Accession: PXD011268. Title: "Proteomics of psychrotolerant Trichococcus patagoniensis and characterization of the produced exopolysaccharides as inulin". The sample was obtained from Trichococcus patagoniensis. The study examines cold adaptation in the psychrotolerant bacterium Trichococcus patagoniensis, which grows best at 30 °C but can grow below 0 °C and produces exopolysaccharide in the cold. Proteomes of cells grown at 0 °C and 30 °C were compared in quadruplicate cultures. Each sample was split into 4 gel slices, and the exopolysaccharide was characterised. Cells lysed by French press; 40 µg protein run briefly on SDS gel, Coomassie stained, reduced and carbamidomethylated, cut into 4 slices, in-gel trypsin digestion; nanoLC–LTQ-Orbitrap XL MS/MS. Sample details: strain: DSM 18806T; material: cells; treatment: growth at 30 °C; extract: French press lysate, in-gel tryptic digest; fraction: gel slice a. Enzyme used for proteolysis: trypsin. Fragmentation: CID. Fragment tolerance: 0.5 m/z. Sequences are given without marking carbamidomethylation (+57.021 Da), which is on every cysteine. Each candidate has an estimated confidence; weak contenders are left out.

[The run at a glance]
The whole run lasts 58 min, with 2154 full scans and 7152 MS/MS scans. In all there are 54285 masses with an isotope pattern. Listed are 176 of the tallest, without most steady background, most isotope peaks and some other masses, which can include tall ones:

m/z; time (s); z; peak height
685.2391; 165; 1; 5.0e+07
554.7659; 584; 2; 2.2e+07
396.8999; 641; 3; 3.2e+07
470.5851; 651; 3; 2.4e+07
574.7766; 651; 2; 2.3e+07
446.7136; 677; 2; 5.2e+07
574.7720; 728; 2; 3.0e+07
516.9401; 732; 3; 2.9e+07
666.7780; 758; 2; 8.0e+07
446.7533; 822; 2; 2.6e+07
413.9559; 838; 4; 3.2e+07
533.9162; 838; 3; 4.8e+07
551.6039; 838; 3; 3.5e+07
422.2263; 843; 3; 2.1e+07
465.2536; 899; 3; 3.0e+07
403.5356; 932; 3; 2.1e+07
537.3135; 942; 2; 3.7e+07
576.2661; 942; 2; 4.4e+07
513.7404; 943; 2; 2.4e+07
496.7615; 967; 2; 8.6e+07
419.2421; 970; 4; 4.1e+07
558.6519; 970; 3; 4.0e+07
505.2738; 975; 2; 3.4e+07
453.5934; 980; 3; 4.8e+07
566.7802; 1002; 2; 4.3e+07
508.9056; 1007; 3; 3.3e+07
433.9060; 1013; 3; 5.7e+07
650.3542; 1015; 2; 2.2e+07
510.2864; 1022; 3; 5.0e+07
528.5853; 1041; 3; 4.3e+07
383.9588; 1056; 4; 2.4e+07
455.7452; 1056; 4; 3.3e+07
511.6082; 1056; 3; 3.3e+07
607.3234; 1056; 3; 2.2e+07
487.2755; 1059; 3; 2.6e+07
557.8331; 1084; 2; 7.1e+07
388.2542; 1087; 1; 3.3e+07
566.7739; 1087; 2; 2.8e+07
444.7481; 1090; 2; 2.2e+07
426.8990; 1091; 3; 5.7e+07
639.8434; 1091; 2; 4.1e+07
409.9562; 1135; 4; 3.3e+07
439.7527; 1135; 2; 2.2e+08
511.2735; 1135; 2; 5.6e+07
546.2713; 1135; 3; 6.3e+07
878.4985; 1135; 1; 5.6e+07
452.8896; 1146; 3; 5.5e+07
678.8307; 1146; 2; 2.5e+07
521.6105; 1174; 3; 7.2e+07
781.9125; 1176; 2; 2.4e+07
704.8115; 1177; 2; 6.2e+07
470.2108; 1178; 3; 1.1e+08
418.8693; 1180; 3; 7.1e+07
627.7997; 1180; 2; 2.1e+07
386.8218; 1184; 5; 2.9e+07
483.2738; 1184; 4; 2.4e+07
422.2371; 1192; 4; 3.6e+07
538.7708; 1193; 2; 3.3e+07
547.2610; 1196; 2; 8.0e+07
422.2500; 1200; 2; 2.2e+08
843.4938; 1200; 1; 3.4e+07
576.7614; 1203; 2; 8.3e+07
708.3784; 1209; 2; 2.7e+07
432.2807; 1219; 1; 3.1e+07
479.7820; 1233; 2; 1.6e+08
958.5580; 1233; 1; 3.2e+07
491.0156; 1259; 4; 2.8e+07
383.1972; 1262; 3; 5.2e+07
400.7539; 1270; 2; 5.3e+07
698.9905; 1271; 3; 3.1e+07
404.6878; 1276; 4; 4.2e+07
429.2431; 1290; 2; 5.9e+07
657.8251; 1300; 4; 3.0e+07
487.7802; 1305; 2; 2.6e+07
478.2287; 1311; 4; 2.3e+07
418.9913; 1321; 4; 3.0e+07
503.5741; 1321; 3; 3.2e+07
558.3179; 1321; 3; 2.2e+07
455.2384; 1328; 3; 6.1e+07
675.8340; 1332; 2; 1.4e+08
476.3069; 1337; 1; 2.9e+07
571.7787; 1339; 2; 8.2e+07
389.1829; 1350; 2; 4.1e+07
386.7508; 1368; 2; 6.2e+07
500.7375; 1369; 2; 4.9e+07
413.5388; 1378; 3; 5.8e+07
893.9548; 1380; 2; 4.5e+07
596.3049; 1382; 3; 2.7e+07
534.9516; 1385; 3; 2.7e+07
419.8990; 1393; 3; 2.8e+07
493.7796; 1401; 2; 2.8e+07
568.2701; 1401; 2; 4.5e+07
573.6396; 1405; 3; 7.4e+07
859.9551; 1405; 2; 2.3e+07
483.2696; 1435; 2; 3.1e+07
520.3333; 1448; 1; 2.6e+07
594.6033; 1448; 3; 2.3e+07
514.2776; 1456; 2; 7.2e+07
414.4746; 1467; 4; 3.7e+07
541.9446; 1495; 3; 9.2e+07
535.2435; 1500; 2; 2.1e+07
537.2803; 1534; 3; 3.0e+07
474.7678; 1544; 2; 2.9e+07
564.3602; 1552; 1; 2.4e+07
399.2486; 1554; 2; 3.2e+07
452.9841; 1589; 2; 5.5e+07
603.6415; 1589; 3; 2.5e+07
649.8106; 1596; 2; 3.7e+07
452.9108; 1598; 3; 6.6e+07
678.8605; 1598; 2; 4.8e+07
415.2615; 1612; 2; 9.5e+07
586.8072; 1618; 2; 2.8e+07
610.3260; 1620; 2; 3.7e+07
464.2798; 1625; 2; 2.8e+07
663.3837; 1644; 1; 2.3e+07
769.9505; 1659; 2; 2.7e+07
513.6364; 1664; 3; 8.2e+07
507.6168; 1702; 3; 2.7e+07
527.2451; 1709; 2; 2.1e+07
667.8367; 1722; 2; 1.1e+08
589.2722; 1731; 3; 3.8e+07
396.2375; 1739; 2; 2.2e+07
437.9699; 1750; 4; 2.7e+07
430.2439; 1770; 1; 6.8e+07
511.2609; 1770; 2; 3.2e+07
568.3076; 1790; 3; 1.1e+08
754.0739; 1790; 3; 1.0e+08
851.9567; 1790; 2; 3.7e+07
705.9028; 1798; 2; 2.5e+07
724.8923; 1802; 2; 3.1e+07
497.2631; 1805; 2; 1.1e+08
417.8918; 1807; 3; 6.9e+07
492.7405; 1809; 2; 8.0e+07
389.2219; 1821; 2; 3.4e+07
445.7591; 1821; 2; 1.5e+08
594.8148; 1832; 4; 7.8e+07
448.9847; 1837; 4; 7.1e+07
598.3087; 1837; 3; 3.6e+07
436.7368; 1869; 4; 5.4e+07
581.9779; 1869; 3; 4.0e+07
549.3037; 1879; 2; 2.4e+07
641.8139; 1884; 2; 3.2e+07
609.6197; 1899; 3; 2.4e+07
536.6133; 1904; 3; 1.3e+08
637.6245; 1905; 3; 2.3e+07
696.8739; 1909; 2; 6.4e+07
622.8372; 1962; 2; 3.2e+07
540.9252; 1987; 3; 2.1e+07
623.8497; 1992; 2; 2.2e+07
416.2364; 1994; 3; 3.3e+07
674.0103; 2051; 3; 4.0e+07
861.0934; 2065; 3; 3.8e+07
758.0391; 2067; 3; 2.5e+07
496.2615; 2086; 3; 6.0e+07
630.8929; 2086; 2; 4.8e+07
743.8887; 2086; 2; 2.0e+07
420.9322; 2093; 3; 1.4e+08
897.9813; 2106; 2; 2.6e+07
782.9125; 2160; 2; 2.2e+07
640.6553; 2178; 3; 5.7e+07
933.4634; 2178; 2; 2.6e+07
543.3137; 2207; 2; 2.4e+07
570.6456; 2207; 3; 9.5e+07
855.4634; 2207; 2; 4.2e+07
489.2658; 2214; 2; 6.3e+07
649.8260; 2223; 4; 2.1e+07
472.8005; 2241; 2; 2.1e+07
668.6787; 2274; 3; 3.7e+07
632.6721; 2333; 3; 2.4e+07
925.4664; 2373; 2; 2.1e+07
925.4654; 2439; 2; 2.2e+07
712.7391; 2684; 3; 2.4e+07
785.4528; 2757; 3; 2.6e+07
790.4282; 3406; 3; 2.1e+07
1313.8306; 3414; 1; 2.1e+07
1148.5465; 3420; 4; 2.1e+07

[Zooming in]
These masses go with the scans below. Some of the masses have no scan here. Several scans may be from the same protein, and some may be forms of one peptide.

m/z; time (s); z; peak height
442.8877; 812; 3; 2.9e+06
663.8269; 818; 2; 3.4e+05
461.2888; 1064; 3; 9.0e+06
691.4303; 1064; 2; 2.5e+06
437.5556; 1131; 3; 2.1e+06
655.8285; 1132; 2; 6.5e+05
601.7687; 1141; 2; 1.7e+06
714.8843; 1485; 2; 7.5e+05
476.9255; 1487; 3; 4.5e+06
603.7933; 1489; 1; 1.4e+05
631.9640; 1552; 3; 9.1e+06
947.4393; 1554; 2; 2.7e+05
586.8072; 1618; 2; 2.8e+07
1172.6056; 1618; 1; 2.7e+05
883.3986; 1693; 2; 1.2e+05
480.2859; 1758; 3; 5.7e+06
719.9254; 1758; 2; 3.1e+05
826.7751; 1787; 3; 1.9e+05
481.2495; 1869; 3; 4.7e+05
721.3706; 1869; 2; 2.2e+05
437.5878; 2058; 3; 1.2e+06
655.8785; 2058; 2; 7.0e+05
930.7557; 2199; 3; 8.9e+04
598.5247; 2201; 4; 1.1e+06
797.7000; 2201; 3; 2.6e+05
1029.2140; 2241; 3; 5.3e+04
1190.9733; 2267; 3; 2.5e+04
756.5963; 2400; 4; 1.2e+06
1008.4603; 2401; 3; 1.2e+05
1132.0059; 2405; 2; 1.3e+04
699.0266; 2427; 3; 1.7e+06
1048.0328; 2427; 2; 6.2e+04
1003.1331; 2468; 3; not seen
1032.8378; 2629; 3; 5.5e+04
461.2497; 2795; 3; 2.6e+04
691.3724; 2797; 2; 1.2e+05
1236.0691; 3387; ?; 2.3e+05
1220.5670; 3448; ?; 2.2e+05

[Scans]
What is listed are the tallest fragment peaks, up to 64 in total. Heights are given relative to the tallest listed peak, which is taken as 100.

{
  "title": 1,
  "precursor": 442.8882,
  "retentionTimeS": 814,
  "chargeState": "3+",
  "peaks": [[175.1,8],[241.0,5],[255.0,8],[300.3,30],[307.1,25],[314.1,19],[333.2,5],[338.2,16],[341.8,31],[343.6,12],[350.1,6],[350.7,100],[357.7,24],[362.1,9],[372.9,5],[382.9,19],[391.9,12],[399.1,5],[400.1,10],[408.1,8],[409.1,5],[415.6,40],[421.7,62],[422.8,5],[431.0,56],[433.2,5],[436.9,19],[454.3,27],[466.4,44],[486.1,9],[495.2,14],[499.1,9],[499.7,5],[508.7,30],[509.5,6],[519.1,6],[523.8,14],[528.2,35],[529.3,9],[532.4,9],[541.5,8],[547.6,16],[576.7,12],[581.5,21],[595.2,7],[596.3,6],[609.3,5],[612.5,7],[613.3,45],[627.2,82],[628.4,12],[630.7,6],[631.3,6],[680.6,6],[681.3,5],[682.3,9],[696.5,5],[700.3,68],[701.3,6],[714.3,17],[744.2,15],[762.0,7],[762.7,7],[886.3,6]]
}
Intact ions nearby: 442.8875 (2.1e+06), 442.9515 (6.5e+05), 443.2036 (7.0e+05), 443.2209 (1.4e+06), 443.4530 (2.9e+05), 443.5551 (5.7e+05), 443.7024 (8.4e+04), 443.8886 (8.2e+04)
First choice: LREEVSM[Oxidation]QYR (prob. 0.99)
Protein: Formate acetyltransferase (C8U37_10680, A0A2T5IM95)
Labelled peaks: y5++ 350.7, b5 627.2, y5 700.3, b7++ 431.0, y4 613.3, y3 466.4, b4 528.2, y4++ 307.1, b6++ 357.7, b5++ 314.1, precursor-H2O+++ 436.9, b6 714.3, y2 338.2, b8++ 495.2, b9++ 576.7, b5 isotope 628.4, y6++ 400.1, y5-H2O 682.3, y1 175.1, y4-H2O 595.2, y5 isotope 701.3, b3 399.1, b5-H2O 609.3

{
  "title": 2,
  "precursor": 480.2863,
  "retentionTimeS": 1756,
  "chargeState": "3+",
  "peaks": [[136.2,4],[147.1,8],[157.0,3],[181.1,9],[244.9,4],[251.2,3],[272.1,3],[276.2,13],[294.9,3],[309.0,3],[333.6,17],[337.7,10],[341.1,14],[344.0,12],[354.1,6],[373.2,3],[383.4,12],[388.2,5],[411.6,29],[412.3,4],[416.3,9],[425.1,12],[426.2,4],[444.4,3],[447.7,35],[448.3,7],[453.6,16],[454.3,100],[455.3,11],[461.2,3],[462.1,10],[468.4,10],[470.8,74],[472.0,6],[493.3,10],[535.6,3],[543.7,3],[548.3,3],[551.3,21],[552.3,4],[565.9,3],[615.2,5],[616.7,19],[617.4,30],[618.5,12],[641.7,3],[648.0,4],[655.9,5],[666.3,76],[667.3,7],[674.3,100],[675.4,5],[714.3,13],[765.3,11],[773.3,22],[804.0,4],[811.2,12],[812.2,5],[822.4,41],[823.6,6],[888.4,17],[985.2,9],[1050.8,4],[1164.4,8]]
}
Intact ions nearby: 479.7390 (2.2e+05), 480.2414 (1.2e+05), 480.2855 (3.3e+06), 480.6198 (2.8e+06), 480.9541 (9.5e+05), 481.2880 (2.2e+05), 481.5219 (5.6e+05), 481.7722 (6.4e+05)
First choice: RIALYGVDYLKK (prob. 0.99)
Protein: Formate acetyltransferase (C8U37_10680, A0A2T5IM95)
Labelled peaks: b6 674.3, b4 454.3, y5 666.3, y7 822.4, b5 617.4, y7++ 411.6, b7 773.3, y4 551.3, y5++ 333.6, b8 888.4, b3 341.1, y4++ 276.2, y6++ 383.4, b5 isotope 618.5, y6 765.3, b4 isotope 455.3, y8++ 493.3, b6++ 337.7, y1 147.1, y5 isotope 667.3, y7 isotope 823.6, b6 isotope 675.4, y3 388.2, y4 isotope 552.3, y11++ 641.7

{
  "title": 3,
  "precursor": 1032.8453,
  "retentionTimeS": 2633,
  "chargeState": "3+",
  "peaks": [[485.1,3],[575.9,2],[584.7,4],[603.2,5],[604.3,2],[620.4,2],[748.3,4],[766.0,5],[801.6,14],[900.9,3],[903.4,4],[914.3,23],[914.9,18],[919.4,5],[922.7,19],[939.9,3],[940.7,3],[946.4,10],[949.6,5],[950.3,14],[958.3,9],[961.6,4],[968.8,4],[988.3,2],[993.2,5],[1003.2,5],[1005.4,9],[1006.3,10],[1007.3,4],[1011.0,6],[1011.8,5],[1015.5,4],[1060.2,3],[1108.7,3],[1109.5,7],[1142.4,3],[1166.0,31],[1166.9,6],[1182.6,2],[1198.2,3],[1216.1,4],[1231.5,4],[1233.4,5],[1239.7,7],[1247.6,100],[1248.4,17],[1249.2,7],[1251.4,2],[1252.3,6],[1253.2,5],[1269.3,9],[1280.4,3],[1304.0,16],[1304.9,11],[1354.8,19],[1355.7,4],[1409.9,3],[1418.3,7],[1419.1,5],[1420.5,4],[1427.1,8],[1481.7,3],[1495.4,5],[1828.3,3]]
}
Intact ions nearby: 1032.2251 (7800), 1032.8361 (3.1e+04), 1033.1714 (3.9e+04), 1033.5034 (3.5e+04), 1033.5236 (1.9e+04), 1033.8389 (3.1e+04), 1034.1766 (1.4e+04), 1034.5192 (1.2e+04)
First choice: FLQTLYNM[Oxidation]GNAPEPNMTLMWNEKLPK (prob. 0.70) / FLQTLYNMGNAPEPNM[Oxidation]TLMWNEKLPK (prob. 0.20) / FLQTLYNMGNAPEPNMTLM[Oxidation]WNEKLPK (prob. 0.05)
Protein: Formate acetyltransferase (C8U37_10680, A0A2T5IM95)
Labelled peaks (first sequence): y21++ 1247.6, y20++ 1166.0, y23++ 1354.8, y15++ 914.9, y22++ 1304.0, y16++ 950.3, y13++ 801.6, y24+++ 946.4, b11 1269.3, b24++ 1427.1, b11-NH3 1252.3, b5 603.2, b13 1495.4, b11-NH3 isotope 1253.2, b16++ 919.4, b10 1198.2, y4 485.1, b5 isotope 604.3, b11-H2O 1251.4

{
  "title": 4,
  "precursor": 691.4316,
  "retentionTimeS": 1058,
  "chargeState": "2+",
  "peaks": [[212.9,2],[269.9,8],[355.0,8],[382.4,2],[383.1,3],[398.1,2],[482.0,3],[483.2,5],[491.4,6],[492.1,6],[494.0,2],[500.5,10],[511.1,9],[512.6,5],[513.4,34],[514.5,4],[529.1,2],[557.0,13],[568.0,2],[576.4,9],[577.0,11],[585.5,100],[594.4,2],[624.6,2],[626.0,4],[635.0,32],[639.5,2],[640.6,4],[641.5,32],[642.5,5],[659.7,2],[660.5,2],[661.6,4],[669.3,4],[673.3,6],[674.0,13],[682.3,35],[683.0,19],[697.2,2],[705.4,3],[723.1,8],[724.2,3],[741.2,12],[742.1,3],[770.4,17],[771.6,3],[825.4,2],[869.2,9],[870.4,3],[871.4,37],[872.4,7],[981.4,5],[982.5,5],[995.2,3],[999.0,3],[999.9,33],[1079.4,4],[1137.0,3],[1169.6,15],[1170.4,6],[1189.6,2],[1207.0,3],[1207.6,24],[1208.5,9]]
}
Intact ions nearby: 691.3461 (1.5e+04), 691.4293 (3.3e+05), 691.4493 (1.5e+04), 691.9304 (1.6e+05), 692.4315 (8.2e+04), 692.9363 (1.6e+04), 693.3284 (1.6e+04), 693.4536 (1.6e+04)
First choice: IVGLQTEKPLKR (prob. 0.99)
Protein: Formate acetyltransferase (C8U37_10680, A0A2T5IM95)
Labelled peaks: y10++ 585.5, y7 871.4, precursor-H2O++ 682.3, y4 513.4, y5 641.5, y11++ 635.0, b11 1207.6, y6 770.4, y10 1169.6, y9++ 557.0, b7 741.2, y8++ 500.5, b5 511.1, y10-H2O++ 576.4, b11 isotope 1208.5, b8 869.2, a4 355.0, b3 269.9, y7 isotope 872.4, y10 isotope 1170.4, y8-H2O 981.4, y5 isotope 642.5, a5 483.2, y4 isotope 514.5, b10 1079.4, b8 isotope 870.4, b4 383.1, y6 isotope 771.6, b7 isotope 742.1, b2 212.9, y3-H2O 398.1, b11-H2O 1189.6, b5-NH3 494.0

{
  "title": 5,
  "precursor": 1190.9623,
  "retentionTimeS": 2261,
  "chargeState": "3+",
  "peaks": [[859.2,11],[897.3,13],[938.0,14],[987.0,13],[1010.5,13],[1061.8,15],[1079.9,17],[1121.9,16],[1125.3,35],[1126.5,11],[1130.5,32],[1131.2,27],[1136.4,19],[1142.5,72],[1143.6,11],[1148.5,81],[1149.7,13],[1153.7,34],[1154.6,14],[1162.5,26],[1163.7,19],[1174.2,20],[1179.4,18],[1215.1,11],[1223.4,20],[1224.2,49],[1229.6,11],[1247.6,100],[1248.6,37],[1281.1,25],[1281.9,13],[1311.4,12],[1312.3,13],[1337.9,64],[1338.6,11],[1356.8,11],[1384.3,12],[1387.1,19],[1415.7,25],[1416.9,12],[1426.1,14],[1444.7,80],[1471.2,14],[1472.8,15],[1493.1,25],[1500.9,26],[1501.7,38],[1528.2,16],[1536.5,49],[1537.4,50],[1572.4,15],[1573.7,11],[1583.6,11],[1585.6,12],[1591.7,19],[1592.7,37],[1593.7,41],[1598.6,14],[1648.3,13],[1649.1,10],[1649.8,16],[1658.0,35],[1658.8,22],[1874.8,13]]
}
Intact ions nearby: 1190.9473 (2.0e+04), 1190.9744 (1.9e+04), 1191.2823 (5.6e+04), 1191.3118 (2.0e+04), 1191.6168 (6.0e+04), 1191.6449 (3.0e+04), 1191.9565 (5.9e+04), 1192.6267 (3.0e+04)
First choice: KQEIANGGVLDADTSVVSTLTSHPAGYINKDLEK (prob. 0.90)
Protein: Formate acetyltransferase (C8U37_10680, A0A2T5IM95)
Labelled peaks: y11 1247.6, y33+++ 1148.5, y28++ 1444.7, b33+++ 1142.5, y25++ 1337.9, y30++ 1536.5, y31++ 1593.7, y29++ 1501.7, y11 isotope 1248.6, y32++ 1658.0, b23-H2O++ 1153.7, y21++ 1130.5, b23++ 1162.5, y27++ 1415.7, y24++ 1281.1, b31++ 1591.7, y26++ 1387.1, b10 1010.5, b9 897.3, b32++ 1648.3, y18++ 987.0, y11-H2O 1229.6, b27++ 1356.8

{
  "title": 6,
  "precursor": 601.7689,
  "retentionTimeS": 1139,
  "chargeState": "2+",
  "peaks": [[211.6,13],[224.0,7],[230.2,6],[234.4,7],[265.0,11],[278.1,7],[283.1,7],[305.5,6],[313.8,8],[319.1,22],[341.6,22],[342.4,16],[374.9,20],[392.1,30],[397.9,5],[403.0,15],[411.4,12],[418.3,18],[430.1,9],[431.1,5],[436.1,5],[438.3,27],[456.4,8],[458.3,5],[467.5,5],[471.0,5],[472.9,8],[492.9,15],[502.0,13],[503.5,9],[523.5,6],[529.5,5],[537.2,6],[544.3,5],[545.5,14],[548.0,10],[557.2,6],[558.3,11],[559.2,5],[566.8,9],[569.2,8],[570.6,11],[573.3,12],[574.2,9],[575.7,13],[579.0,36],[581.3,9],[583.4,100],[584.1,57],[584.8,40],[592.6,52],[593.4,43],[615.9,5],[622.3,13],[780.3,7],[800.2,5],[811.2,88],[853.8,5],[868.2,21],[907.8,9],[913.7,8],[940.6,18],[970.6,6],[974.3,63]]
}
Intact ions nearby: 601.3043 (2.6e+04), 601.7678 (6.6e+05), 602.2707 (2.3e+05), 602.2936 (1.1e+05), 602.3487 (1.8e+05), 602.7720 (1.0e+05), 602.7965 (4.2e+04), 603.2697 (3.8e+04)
First choice: NNYTEYVGDK (prob. 0.99)
Protein: Formate acetyltransferase (C8U37_10680, A0A2T5IM95)
Labelled peaks: y7 811.2, y8 974.3, precursor-H2O++ 592.6, b3 392.1, y3 319.1, b3-NH3 374.9, y4 418.3, b4 492.9, b5 622.3, y5 581.3

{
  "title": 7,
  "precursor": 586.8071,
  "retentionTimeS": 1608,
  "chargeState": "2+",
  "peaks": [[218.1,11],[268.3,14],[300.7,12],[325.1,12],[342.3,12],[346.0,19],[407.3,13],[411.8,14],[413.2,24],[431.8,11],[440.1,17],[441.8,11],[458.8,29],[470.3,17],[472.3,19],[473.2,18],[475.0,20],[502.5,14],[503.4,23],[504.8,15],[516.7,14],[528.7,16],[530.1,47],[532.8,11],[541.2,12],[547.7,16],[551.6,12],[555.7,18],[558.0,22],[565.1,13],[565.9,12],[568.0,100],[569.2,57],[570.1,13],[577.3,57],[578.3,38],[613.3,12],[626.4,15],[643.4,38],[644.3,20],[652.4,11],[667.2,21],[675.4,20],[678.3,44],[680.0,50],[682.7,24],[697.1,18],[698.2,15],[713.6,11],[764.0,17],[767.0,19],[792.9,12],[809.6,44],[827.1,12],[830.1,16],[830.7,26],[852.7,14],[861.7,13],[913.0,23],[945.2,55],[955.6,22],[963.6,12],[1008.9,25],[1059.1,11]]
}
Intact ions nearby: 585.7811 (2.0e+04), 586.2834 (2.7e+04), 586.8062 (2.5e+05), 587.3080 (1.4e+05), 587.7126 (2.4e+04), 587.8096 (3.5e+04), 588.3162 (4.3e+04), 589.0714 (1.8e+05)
First choice: LNDWNALQAK (prob. 0.99)
Protein: Formate acetyltransferase (C8U37_10680, A0A2T5IM95)
Labelled peaks: precursor-H2O++ 577.3, y8 945.2, y5 530.1, y3 346.0, b6-NH3 697.1, y7 830.1, b7 827.1, b3-H2O 325.1, y2 218.1

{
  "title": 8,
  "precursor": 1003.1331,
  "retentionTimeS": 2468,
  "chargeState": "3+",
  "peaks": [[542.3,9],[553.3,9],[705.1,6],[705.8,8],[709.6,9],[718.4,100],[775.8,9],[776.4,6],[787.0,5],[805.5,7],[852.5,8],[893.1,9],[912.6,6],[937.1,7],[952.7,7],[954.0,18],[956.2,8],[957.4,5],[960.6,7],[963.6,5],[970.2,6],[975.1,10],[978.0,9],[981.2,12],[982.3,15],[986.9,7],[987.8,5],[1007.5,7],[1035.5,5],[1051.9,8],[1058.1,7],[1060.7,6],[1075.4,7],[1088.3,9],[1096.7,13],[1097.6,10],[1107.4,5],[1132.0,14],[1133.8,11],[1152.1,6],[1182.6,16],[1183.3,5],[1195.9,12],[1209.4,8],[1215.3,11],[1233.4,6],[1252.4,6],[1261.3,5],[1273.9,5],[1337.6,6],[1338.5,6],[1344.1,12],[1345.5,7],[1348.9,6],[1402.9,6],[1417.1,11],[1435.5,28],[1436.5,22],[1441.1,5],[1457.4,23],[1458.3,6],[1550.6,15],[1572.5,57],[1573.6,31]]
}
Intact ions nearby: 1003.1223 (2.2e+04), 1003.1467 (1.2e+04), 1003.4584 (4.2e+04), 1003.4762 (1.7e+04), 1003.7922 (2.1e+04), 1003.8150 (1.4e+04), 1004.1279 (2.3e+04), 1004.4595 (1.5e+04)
First choice: MAETALKSYGYELDPELDEFYTEHR (prob. 0.99)
Protein: Formate acetyltransferase (C8U37_10680, A0A2T5IM95)
Labelled peaks: y11++ 718.4, b14 1572.5, b14 isotope 1573.6, y11 1435.5, b13 1457.4, y11 isotope 1436.5, y12 1550.6, y18++ 1132.0, y7 981.2, y19++ 1195.9, b24++ 1417.1, b11 1215.3, y12++ 775.8, y17++ 1088.3, y4 542.3, b17++ 956.2, y9 1209.4, y5 705.1, y20++ 1252.4, b13 isotope 1458.3, y23++ 1402.9, b21++ 1233.4, b20++ 1152.1, b14++ 787.0

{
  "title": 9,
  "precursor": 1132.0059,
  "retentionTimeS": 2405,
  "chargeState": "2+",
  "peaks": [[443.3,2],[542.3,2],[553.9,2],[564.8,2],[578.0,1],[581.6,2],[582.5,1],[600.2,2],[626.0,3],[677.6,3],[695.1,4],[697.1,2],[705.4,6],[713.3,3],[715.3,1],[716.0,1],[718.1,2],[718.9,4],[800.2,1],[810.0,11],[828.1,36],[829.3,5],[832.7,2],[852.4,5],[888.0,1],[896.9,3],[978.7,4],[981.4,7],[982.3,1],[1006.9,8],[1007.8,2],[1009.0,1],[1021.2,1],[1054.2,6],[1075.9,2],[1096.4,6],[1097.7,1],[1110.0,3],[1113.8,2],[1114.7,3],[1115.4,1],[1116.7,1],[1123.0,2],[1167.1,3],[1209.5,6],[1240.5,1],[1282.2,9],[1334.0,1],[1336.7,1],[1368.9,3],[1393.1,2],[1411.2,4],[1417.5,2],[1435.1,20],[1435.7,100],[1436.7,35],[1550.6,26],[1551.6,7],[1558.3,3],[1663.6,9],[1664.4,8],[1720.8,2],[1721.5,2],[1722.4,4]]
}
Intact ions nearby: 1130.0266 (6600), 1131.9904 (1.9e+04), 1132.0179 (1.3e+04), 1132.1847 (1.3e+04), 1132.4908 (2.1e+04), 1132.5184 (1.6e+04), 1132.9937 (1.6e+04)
Compared with scan 8, the neutral mass is about 744.38 Da lighter. Shared peaks include scan 8's y5, y7, y9, y11, y11++ and y12. Moved by the same mass: scan 8's b13 to 713.3 (b6 here), b14 to 828.1 (b7 here).
First choice: SYGYELDPELDEFYTEHR (prob. 0.99)
Protein: Formate acetyltransferase (C8U37_10680, A0A2T5IM95)
Labelled peaks: y11 1435.7, b7 828.1, y11 isotope 1436.7, y12 1550.6, b7-H2O 810.0, y13 1663.6, b11 1282.2, y13 isotope 1664.4, y16++ 1006.9, y12 isotope 1551.6, y7 981.4, b9 1054.2, y5 705.4, y8 1096.4, y9 1209.5, y6 852.4, b6-H2O 695.1, y14++ 896.9, b6 713.3, y11++ 718.1, b14 1721.5, b5 600.2, y7 isotope 982.3

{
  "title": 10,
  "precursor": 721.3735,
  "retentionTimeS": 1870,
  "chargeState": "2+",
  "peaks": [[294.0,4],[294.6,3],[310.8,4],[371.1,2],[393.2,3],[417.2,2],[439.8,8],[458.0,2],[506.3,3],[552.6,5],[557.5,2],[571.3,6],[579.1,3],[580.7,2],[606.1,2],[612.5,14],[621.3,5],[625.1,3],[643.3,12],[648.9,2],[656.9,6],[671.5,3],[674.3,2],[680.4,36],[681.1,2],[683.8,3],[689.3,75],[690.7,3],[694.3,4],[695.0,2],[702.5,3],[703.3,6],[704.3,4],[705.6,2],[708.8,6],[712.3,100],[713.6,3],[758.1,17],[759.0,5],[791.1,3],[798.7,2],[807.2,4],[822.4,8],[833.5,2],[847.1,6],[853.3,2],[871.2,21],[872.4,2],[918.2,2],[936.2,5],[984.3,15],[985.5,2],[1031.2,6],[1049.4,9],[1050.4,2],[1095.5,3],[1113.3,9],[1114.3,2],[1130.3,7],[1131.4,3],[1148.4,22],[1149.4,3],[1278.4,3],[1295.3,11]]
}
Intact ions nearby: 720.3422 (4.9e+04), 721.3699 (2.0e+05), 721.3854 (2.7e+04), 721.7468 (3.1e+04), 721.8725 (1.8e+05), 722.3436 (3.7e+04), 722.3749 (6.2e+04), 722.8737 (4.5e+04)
First choice: EAQELIDHLVM[Oxidation]K (prob. 0.99)
Protein: Formate acetyltransferase (C8U37_10680, A0A2T5IM95)
Labelled peaks: precursor-H2O++ 712.3, b10 1148.4, y7 871.2, y6 758.1, y8 984.3, y5 643.3, b11 1295.3, b9 1049.4, y9 1113.3, b10-H2O 1130.3, b8 936.2, y10++ 621.3, y6 isotope 759.0, y2 294.0, y5-H2O 625.1, y3 393.2, b10 isotope 1149.4, b11-NH3 1278.4, y7 isotope 872.4, b4 458.0, y9 isotope 1114.3, y7-H2O 853.3, y8 isotope 985.5, b9 isotope 1050.4, b8-H2O 918.2

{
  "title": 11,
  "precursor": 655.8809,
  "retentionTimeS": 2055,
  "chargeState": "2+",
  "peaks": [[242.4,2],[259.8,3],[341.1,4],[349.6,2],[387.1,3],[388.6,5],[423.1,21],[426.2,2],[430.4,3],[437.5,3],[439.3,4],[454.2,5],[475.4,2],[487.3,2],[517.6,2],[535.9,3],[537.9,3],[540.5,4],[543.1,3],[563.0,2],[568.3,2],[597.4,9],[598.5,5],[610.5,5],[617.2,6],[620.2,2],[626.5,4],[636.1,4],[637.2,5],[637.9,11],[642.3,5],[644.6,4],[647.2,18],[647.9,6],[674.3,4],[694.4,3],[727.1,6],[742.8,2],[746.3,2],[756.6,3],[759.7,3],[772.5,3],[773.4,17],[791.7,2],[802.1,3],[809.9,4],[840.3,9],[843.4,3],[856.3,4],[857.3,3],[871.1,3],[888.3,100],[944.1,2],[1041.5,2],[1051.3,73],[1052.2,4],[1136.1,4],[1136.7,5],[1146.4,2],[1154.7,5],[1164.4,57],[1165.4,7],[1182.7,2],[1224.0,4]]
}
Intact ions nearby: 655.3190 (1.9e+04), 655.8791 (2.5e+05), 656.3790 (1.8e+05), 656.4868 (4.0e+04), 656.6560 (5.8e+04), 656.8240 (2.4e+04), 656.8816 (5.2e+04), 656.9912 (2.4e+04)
Compared with scan 2, this peptide measures about 128.09 Da lighter. Shared peaks include that scan's b3, b4, b5, b6, b7 and b8. Shifted by that mass: that scan's y4 to 423.1 (y3 here), y6 to 637.2 (y5 here).
First choice: RIALYGVDYLK (prob. 0.99)
Protein: Formate acetyltransferase (C8U37_10680, A0A2T5IM95)
Labelled peaks: b8 888.3, b9 1051.3, b10 1164.4, y3 423.1, b7 773.4, y7-NH3 840.3, b10 isotope 1165.4, b5 617.2, y5 637.2, b4 454.2, b9 isotope 1052.2, b6 674.3, b3 341.1, b10-H2O 1146.4, a4 426.2, y9 1041.5, y5-NH3 620.2

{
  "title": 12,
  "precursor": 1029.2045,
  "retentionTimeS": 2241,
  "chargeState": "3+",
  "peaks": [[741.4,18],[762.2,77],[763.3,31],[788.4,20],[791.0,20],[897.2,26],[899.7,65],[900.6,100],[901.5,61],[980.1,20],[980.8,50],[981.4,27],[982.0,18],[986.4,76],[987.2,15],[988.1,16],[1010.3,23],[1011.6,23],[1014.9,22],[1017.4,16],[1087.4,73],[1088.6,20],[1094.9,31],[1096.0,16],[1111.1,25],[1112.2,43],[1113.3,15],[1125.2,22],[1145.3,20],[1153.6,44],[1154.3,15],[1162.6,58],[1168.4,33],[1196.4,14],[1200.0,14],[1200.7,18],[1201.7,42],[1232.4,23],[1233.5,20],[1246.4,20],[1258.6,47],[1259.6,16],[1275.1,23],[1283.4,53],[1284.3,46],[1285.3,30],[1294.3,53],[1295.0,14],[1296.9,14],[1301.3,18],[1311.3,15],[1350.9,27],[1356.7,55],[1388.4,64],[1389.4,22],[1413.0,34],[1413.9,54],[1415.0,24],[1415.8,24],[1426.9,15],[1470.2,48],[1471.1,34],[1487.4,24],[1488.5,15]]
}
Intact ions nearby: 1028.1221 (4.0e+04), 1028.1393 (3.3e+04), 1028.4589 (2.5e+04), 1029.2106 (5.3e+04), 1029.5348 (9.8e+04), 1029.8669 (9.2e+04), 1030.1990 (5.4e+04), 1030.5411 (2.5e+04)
Compared with scan 5, the neutral mass is about 485.27 Da lighter. Shared peaks include that scan's b9, b10, b23++ and b27++. Shifted by that mass, divided by the ion's charge: that scan's y11 to 762.2 (y7 here), y25++ to 1094.9 (y21++ here), y28++ to 1201.7 (y24++ here), y29++ to 1258.6 (y25++ here), y30++ to 1294.3 (y26++ here).
First choice: KQEIANGGVLDADTSVVSTLTSHPAGYINK (prob. 0.99)
Protein: Formate acetyltransferase (C8U37_10680, A0A2T5IM95)
Labelled peaks: y7 762.2, y9 986.4, y10 1087.4, y13 1388.4, b23++ 1162.6, b27++ 1356.7, y26++ 1294.3, b29++ 1470.2, y25++ 1258.6, y24++ 1201.7, y7 isotope 763.3, y21++ 1094.9, y27++ 1350.9, y19++ 981.4, b9 897.2, b26++ 1275.1, b10 1010.3, y13 isotope 1389.4, b25++ 1246.4, y10 isotope 1088.6, b16-H2O++ 791.0, y11 1200.7, b7 741.4, b12 1196.4

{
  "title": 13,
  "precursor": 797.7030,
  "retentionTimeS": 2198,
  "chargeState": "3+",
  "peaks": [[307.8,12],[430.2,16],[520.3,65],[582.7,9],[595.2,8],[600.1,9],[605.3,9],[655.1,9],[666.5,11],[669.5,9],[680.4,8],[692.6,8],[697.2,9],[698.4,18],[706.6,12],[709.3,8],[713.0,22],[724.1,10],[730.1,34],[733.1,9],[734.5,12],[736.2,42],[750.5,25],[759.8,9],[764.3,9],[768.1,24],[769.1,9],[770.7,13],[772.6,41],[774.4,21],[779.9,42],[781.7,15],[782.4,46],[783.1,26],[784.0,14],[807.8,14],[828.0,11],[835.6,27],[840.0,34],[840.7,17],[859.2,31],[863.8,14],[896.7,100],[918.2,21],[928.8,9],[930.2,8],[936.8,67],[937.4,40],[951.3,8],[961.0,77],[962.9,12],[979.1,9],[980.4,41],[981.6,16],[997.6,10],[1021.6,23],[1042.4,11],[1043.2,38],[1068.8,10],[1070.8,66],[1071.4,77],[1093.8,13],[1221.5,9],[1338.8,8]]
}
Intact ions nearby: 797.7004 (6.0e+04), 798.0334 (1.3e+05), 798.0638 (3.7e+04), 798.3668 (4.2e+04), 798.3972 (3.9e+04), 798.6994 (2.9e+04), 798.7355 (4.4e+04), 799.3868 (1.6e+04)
Compared with scan 9, this peptide measures about 128.09 Da heavier. The peaks in common include scan 9's b5. Moved by the same mass, divided by the ion's charge: that scan's y6 to 980.4 (y7 here), y11++ to 782.4 (y12++ here), y14++ to 961.0 (y15++ here).
First choice: SYGYELDPELDEFYTEHRK (prob. 0.90)
Protein: Formate acetyltransferase (C8U37_10680, A0A2T5IM95)
Labelled peaks: y14++ 896.7, y17++ 1071.4, y15++ 961.0, y12++ 782.4, b13++ 779.9, y7 980.4, y13++ 840.0, y7 isotope 981.6, b12++ 706.6, y16++ 1042.4, b5 600.1, y10++ 669.5

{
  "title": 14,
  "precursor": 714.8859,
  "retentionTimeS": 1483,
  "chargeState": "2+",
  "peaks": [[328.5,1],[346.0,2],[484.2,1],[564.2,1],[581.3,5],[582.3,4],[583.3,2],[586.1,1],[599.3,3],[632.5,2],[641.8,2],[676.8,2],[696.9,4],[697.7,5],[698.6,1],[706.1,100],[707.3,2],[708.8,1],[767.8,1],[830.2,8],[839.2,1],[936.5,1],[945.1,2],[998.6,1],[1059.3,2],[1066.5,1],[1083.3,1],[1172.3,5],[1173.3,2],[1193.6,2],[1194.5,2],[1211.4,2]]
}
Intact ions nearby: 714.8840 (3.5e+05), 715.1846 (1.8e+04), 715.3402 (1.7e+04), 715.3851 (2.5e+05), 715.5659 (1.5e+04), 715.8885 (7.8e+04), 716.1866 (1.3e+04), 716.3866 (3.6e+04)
First choice: QKLNDWNALQAK (prob. 0.99)
Protein: Formate acetyltransferase (C8U37_10680, A0A2T5IM95)
Labelled peaks: precursor-H2O++ 706.1, y7 830.2, y10 1172.3, b5 599.3, y3 346.0, y10 isotope 1173.3, b10 1211.4

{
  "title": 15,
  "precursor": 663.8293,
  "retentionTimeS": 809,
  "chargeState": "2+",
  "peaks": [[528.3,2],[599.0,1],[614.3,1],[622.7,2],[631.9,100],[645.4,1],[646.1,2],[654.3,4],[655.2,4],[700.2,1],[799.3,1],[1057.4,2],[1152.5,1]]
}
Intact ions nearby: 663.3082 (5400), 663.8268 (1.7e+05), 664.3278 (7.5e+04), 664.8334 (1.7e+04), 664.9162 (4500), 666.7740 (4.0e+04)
First choice: LREEVSM[Oxidation]QYR (prob. 0.90)
Protein: Formate acetyltransferase (C8U37_10680, A0A2T5IM95)
Labelled peaks: b4 528.3, b9 1152.5

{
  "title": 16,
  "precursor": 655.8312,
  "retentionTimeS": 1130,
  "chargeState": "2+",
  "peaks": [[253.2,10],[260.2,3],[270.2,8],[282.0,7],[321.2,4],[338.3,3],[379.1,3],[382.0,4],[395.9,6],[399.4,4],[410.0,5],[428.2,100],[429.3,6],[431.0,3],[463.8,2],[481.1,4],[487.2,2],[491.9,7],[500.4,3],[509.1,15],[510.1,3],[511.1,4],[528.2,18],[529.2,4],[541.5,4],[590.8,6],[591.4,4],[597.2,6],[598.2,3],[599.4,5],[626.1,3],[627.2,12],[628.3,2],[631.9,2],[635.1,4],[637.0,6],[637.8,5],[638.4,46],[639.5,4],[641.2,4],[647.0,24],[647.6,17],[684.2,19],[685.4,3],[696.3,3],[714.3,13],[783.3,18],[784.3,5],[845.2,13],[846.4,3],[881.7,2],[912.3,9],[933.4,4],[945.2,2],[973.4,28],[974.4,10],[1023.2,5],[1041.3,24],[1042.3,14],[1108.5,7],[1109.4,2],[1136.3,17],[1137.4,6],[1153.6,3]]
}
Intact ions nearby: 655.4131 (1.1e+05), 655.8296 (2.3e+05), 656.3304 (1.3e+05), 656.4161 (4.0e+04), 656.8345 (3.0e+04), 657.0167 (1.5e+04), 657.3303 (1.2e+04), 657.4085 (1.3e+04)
Relative to scan 1, this peptide measures about 15.99 Da lighter. The peaks in common include that scan's b4, b5 and b6. Moved by the same mass: that scan's y4 to 597.2, y5 to 684.2.
First choice: LREEVSMQYR (prob. 0.99)
Protein: Formate acetyltransferase (C8U37_10680, A0A2T5IM95)
Labelled peaks: b8 973.4, y8 1041.3, precursor-H2O++ 647.0, y5 684.2, b4 528.2, y6 783.3, b9 1136.3, y8 isotope 1042.3, b7 845.2, b6 714.3, b5 627.2, b2-NH3 253.2, b8 isotope 974.4, y7 912.3, b2 270.2, a9 1108.5, y4 597.2, b9 isotope 1137.4, y6 isotope 784.3, b3-NH3 382.0, b4-NH3 511.1, b4 isotope 529.2, y5 isotope 685.4, b6-H2O 696.3, y4 isotope 598.2, b7 isotope 846.4, b5 isotope 628.3

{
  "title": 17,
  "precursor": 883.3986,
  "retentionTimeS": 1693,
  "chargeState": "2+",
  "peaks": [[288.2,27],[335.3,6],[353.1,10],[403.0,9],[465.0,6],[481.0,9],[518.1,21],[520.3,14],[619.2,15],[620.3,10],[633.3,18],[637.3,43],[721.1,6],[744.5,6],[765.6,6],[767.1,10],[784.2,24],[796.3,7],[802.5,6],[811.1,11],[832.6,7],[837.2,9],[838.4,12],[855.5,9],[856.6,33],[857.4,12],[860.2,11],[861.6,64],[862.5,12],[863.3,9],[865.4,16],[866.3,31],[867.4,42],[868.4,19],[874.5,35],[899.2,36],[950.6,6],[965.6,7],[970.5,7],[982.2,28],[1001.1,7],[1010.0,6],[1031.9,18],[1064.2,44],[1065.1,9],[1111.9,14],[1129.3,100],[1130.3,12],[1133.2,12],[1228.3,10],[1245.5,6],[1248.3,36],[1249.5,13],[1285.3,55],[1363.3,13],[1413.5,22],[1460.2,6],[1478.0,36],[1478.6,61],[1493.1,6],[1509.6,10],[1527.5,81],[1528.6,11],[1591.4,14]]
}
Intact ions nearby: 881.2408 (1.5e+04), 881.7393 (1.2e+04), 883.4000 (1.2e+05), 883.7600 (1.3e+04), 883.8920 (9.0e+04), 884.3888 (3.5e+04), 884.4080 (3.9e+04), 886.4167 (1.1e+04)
First choice: THNQGVFDAYDDDIR (prob. 0.99)
Protein: Formate acetyltransferase (C8U37_10680, A0A2T5IM95)
Labelled peaks: y9 1129.3, y13 1527.5, b13 1478.6, y11 1285.3, b6 637.3, y7 867.4, b8 899.2, b11 1248.3, precursor-H2O++ 874.5, y8 982.2, y2 288.2, b7 784.2, y12 1413.5, y4 518.1, y7 isotope 868.4, y5 633.3, b6-H2O 619.2, b14 1591.4, b5-H2O 520.3, b12 1363.3, y9 isotope 1130.3, b10 1133.2, y13 isotope 1528.6, b7-NH3 767.1, y13-H2O 1509.6, y10 1228.3, b3 353.1, y3 403.0, b4 481.0, y6 796.3, y14++ 832.6, b9 970.5

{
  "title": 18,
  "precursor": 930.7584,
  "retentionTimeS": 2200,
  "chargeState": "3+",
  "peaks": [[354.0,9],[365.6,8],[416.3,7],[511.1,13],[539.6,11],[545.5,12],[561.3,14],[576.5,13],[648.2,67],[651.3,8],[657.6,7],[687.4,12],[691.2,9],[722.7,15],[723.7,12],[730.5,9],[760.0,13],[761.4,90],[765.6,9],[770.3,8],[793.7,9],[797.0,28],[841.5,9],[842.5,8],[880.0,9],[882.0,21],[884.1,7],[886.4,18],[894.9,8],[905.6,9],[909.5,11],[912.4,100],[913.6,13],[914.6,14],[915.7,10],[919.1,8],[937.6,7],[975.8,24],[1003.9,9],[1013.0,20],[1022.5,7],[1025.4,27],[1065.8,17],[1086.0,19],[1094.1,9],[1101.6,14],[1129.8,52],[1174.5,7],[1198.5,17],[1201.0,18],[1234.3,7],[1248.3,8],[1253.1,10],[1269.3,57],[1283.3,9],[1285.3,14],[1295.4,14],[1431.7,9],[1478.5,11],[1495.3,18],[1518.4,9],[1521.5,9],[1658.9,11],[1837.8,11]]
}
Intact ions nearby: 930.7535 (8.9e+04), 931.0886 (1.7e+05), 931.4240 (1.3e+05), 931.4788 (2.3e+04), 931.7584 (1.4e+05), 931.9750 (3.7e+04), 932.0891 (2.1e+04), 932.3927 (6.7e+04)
First choice: FLQTLYNM[Oxidation]GNAPEPNMTLM[Dioxidation]WNEK (prob. 0.25) / FLQTLYNM[Oxidation]GNAPEPNM[Dioxidation]TLMWNEK (prob. 0.10)
Protein: Formate acetyltransferase (C8U37_10680, A0A2T5IM95), if the peptide is right
Labelled peaks (first sequence): y12++ 761.4, y10++ 648.2, b11 1269.3, b14++ or y13++ 797.0, y17++ 1013.0, b20++ 1201.0, b10 or y9 1198.5, y10 1295.4, b16 1837.8, y12 1521.5, y17-H2O++ 1003.9

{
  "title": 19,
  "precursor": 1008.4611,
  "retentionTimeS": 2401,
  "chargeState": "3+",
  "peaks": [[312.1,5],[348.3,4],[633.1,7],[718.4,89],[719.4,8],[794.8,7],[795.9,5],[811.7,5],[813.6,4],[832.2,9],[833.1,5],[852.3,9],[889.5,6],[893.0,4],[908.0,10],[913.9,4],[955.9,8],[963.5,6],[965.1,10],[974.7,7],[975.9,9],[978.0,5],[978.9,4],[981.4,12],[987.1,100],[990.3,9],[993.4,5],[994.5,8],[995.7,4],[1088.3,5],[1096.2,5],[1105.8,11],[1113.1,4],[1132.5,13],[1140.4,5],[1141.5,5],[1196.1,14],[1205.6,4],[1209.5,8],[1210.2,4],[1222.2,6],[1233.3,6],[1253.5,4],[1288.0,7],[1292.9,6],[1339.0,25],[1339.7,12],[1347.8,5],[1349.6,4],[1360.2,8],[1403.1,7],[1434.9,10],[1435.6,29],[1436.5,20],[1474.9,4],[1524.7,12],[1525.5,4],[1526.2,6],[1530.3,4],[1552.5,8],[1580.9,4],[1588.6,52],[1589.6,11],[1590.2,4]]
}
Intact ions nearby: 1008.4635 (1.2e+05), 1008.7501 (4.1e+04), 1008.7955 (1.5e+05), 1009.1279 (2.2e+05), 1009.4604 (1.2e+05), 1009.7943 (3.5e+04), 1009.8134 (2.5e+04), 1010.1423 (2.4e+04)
Relative to scan 8, this peptide measures about 15.98 Da heavier. The peaks in common include scan 8's y7, y9, y11, y11++, y17++, y19++ and y23++. Moved by the same mass, divided by the ion's charge: that scan's b14 to 1588.6, b14++ to 794.8.
First choice: M[Oxidation]AETALKSYGYELDPELDEFYTEHR (prob. 0.99)
Protein: Formate acetyltransferase (C8U37_10680, A0A2T5IM95)
Labelled peaks: y11++ 718.4, b14 1588.6, y11 1435.6, y22++ 1339.0, y11 isotope 1436.5, y19++ 1196.1, y18++ 1132.5, y7 981.4, b14 isotope 1589.6, b16++ 908.0, y6 852.3, y13++ 832.2, b17-NH3++ or b17-H2O++ 955.9, y9 1209.5, y23++ 1403.1, b14++ 794.8, y21++ 1288.0, b9-H2O 993.4, y17++ 1088.3, y2 312.1

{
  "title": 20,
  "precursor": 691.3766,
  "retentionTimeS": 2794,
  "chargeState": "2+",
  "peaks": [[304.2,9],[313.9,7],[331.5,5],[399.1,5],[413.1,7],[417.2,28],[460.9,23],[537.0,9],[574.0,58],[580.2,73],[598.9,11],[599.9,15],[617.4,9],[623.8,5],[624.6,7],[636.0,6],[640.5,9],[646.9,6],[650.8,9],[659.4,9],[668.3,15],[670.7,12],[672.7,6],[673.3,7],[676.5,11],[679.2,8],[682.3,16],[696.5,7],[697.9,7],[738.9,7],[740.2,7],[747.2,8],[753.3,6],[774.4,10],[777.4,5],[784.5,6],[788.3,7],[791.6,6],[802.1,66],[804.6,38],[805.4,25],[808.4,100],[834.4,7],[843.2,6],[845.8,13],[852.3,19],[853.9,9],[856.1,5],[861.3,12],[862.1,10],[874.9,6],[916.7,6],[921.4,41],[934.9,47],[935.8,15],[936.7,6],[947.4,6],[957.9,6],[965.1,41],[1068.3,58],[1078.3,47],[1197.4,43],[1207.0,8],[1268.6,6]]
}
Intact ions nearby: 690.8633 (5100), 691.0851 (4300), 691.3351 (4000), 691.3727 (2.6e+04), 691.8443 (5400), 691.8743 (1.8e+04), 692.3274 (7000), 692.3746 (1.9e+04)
First choice: IAEFLDIYIER (prob. 0.99)
Protein: Formate acetyltransferase (C8U37_10680, A0A2T5IM95)
Labelled peaks: y6 808.4, y4 580.2, b7 802.1, b5 574.0, y8 1068.3, b9 1078.3, y9 1197.4, b8 965.1, y7 921.4, y3 417.2, b4 460.9, precursor-H2O++ 682.3, y2 304.2, b3 313.9, y10 1268.6, b8-H2O 947.4, y3-H2O 399.1

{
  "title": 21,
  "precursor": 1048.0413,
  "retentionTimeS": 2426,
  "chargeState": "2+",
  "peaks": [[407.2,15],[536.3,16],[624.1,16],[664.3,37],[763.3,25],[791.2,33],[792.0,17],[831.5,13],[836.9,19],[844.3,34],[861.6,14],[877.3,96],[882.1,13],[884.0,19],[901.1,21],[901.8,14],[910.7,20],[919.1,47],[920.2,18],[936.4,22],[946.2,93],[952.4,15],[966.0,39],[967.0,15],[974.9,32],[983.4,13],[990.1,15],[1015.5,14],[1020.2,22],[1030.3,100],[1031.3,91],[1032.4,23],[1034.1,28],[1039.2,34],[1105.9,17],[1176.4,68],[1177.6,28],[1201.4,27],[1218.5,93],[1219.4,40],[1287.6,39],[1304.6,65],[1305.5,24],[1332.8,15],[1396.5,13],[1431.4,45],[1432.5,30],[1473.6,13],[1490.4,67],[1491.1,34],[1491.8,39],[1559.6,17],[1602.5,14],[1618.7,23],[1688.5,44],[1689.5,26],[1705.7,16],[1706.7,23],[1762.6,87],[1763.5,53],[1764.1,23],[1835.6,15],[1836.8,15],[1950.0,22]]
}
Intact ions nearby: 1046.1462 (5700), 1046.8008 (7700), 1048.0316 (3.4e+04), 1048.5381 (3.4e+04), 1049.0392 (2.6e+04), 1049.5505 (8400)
First choice: GFKGSQWQEGINVQEFIK (prob. 0.99)
Protein: Formate acetyltransferase (C8U37_10680, A0A2T5IM95)
Labelled peaks: b9-H2O 1030.3, y7 877.3, y16++ 946.2, b11 1218.5, y15 1762.6, y10 1176.4, y12 1490.4, y11 1304.6, y15 isotope 1763.5, b8 919.1, b13 1431.4, b15 1688.5, b11 isotope 1219.4, y5 664.3, precursor-H2O++ 1039.2, b7 791.2, b17++ 974.9, b13 isotope 1432.5, y10 isotope 1177.6, b11-NH3 1201.4, b15 isotope 1689.5, y6 763.3, y11 isotope 1305.5, y13 1618.7, b8 isotope 920.2, b7 isotope 792.0, b14 1559.6, y14 1705.7, y4 536.3, y3 407.2, b16 1835.6, y12-NH3 1473.6, y15++ 882.1

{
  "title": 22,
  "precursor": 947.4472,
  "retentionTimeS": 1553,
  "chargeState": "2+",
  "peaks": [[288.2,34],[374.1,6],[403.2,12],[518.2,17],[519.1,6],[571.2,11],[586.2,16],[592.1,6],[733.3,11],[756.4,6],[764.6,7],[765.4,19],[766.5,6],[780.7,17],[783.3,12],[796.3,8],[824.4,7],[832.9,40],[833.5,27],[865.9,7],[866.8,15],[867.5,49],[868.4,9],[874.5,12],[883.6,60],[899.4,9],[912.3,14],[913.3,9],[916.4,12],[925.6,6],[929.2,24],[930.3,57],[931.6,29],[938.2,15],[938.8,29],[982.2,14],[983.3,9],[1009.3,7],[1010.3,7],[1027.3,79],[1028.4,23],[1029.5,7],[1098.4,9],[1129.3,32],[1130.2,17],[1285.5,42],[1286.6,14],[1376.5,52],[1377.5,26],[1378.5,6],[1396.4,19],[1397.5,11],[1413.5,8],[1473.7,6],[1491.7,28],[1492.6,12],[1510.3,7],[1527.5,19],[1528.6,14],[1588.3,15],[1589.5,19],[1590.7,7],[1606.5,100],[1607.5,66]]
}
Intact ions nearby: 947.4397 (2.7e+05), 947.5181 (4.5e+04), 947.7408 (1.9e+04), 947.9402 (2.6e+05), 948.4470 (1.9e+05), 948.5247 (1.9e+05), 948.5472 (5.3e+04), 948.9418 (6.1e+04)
Relative to scan 17, this peptide measures about 128.10 Da heavier. Shared peaks include that scan's y6, y7, y8, y9, y11, y12, y13 and y14++. Shifted by that mass: scan 17's b6 to 765.4 (b7 here), b7 to 912.3 (b8 here), b8 to 1027.3 (b9 here), b9 to 1098.4 (b10 here), b11 to 1376.5 (b12 here).
First choice: KTHNQGVFDAYDDDIR (prob. 0.99)
Protein: Formate acetyltransferase (C8U37_10680, A0A2T5IM95)
Labelled peaks: b14 1606.5, b9 1027.3, b14 isotope 1607.5, y15++ 883.6, b12 1376.5, y7 867.5, y11 1285.5, y14++ 832.9, y2 288.2, y9 1129.3, b13 1491.7, b12 isotope 1377.5, b9 isotope 1028.4, y13 1527.5, b14-NH3 1589.5, b7 765.4, y4 518.2, y9 isotope 1130.2, precursor-H2O++ 938.2, y8 982.2, b8 912.3, y11 isotope 1286.6, y13 isotope 1528.6, y3 403.2, y15-H2O++ 874.5, b13 isotope 1492.6, b8 isotope 913.3, b10 1098.4, y7 isotope 868.4, y8 isotope 983.3, y12 1413.5, y6 796.3, y13++ 764.6, b14-NH3 isotope 1590.7, b9-NH3 1010.3, b9-H2O 1009.3, b7 isotope 766.5, y4 isotope 519.1, b5-NH3 592.1, b13-H2O 1473.7

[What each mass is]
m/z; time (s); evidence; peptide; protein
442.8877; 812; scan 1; LREEVSM[Oxidation]QYR; Formate acetyltransferase (A0A2T5IM95)
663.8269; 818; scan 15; LREEVSM[Oxidation]QYR; Formate acetyltransferase (A0A2T5IM95)
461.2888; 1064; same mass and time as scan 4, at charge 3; IVGLQTEKPLKR; Formate acetyltransferase (A0A2T5IM95)
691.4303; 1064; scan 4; IVGLQTEKPLKR; Formate acetyltransferase (A0A2T5IM95)
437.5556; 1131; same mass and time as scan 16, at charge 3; LREEVSMQYR; Formate acetyltransferase (A0A2T5IM95)
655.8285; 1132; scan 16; LREEVSMQYR; Formate acetyltransferase (A0A2T5IM95)
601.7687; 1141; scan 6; NNYTEYVGDK; Formate acetyltransferase (A0A2T5IM95)
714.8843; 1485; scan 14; QKLNDWNALQAK; Formate acetyltransferase (A0A2T5IM95)
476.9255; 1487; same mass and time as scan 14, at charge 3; QKLNDWNALQAK; Formate acetyltransferase (A0A2T5IM95)
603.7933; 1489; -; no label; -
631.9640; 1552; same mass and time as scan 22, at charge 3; KTHNQGVFDAYDDDIR; Formate acetyltransferase (A0A2T5IM95)
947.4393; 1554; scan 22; KTHNQGVFDAYDDDIR; Formate acetyltransferase (A0A2T5IM95)
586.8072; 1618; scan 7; LNDWNALQAK; Formate acetyltransferase (A0A2T5IM95)
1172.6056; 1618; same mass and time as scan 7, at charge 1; LNDWNALQAK; Formate acetyltransferase (A0A2T5IM95)
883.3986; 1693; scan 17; THNQGVFDAYDDDIR; Formate acetyltransferase (A0A2T5IM95)
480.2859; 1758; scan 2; RIALYGVDYLKK; Formate acetyltransferase (A0A2T5IM95)
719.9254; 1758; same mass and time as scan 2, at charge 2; RIALYGVDYLKK; Formate acetyltransferase (A0A2T5IM95)
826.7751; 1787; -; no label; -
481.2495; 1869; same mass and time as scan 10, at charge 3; EAQELIDHLVM[Oxidation]K; Formate acetyltransferase (A0A2T5IM95)
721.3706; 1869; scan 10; EAQELIDHLVM[Oxidation]K; Formate acetyltransferase (A0A2T5IM95)
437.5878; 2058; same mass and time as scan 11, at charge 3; RIALYGVDYLK; Formate acetyltransferase (A0A2T5IM95)
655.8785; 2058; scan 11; RIALYGVDYLK; Formate acetyltransferase (A0A2T5IM95)
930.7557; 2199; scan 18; FLQTLYNM[Oxidation]GNAPEPNMTLM[Dioxidation]WNEK (only a guess); Formate acetyltransferase (A0A2T5IM95), if the peptide is right
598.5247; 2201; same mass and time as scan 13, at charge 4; SYGYELDPELDEFYTEHRK; Formate acetyltransferase (A0A2T5IM95)
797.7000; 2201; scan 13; SYGYELDPELDEFYTEHRK; Formate acetyltransferase (A0A2T5IM95)
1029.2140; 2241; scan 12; KQEIANGGVLDADTSVVSTLTSHPAGYINK; Formate acetyltransferase (A0A2T5IM95)
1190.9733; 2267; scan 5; KQEIANGGVLDADTSVVSTLTSHPAGYINKDLEK; Formate acetyltransferase (A0A2T5IM95)
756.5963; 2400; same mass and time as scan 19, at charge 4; M[Oxidation]AETALKSYGYELDPELDEFYTEHR; Formate acetyltransferase (A0A2T5IM95)
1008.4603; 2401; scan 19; M[Oxidation]AETALKSYGYELDPELDEFYTEHR; Formate acetyltransferase (A0A2T5IM95)
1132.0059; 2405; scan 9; SYGYELDPELDEFYTEHR; Formate acetyltransferase (A0A2T5IM95)
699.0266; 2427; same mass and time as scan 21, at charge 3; GFKGSQWQEGINVQEFIK; Formate acetyltransferase (A0A2T5IM95)
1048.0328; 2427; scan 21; GFKGSQWQEGINVQEFIK; Formate acetyltransferase (A0A2T5IM95)
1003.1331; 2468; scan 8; MAETALKSYGYELDPELDEFYTEHR; Formate acetyltransferase (A0A2T5IM95)
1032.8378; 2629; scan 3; FLQTLYNM[Oxidation]GNAPEPNMTLMWNEKLPK (site uncertain); Formate acetyltransferase (A0A2T5IM95)
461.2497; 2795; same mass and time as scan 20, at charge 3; IAEFLDIYIER; Formate acetyltransferase (A0A2T5IM95)
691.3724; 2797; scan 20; IAEFLDIYIER; Formate acetyltransferase (A0A2T5IM95)
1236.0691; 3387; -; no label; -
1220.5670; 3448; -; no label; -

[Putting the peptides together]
- Scans 1, 2, 3, 4, 5, 6, 7, 8, 9, 10, 11, 12, 13, 14, 15, 16, 17, 19, 20, 21 and 22: 18 peptides of Formate acetyltransferase (C8U37_10680, A0A2T5IM95). These scans cover residues 7-34, 56-101, 111-151, 177-200, 209-218, 269-279, 290-301 and 346-371 of its 756 residues. Scan 18 may belong here too.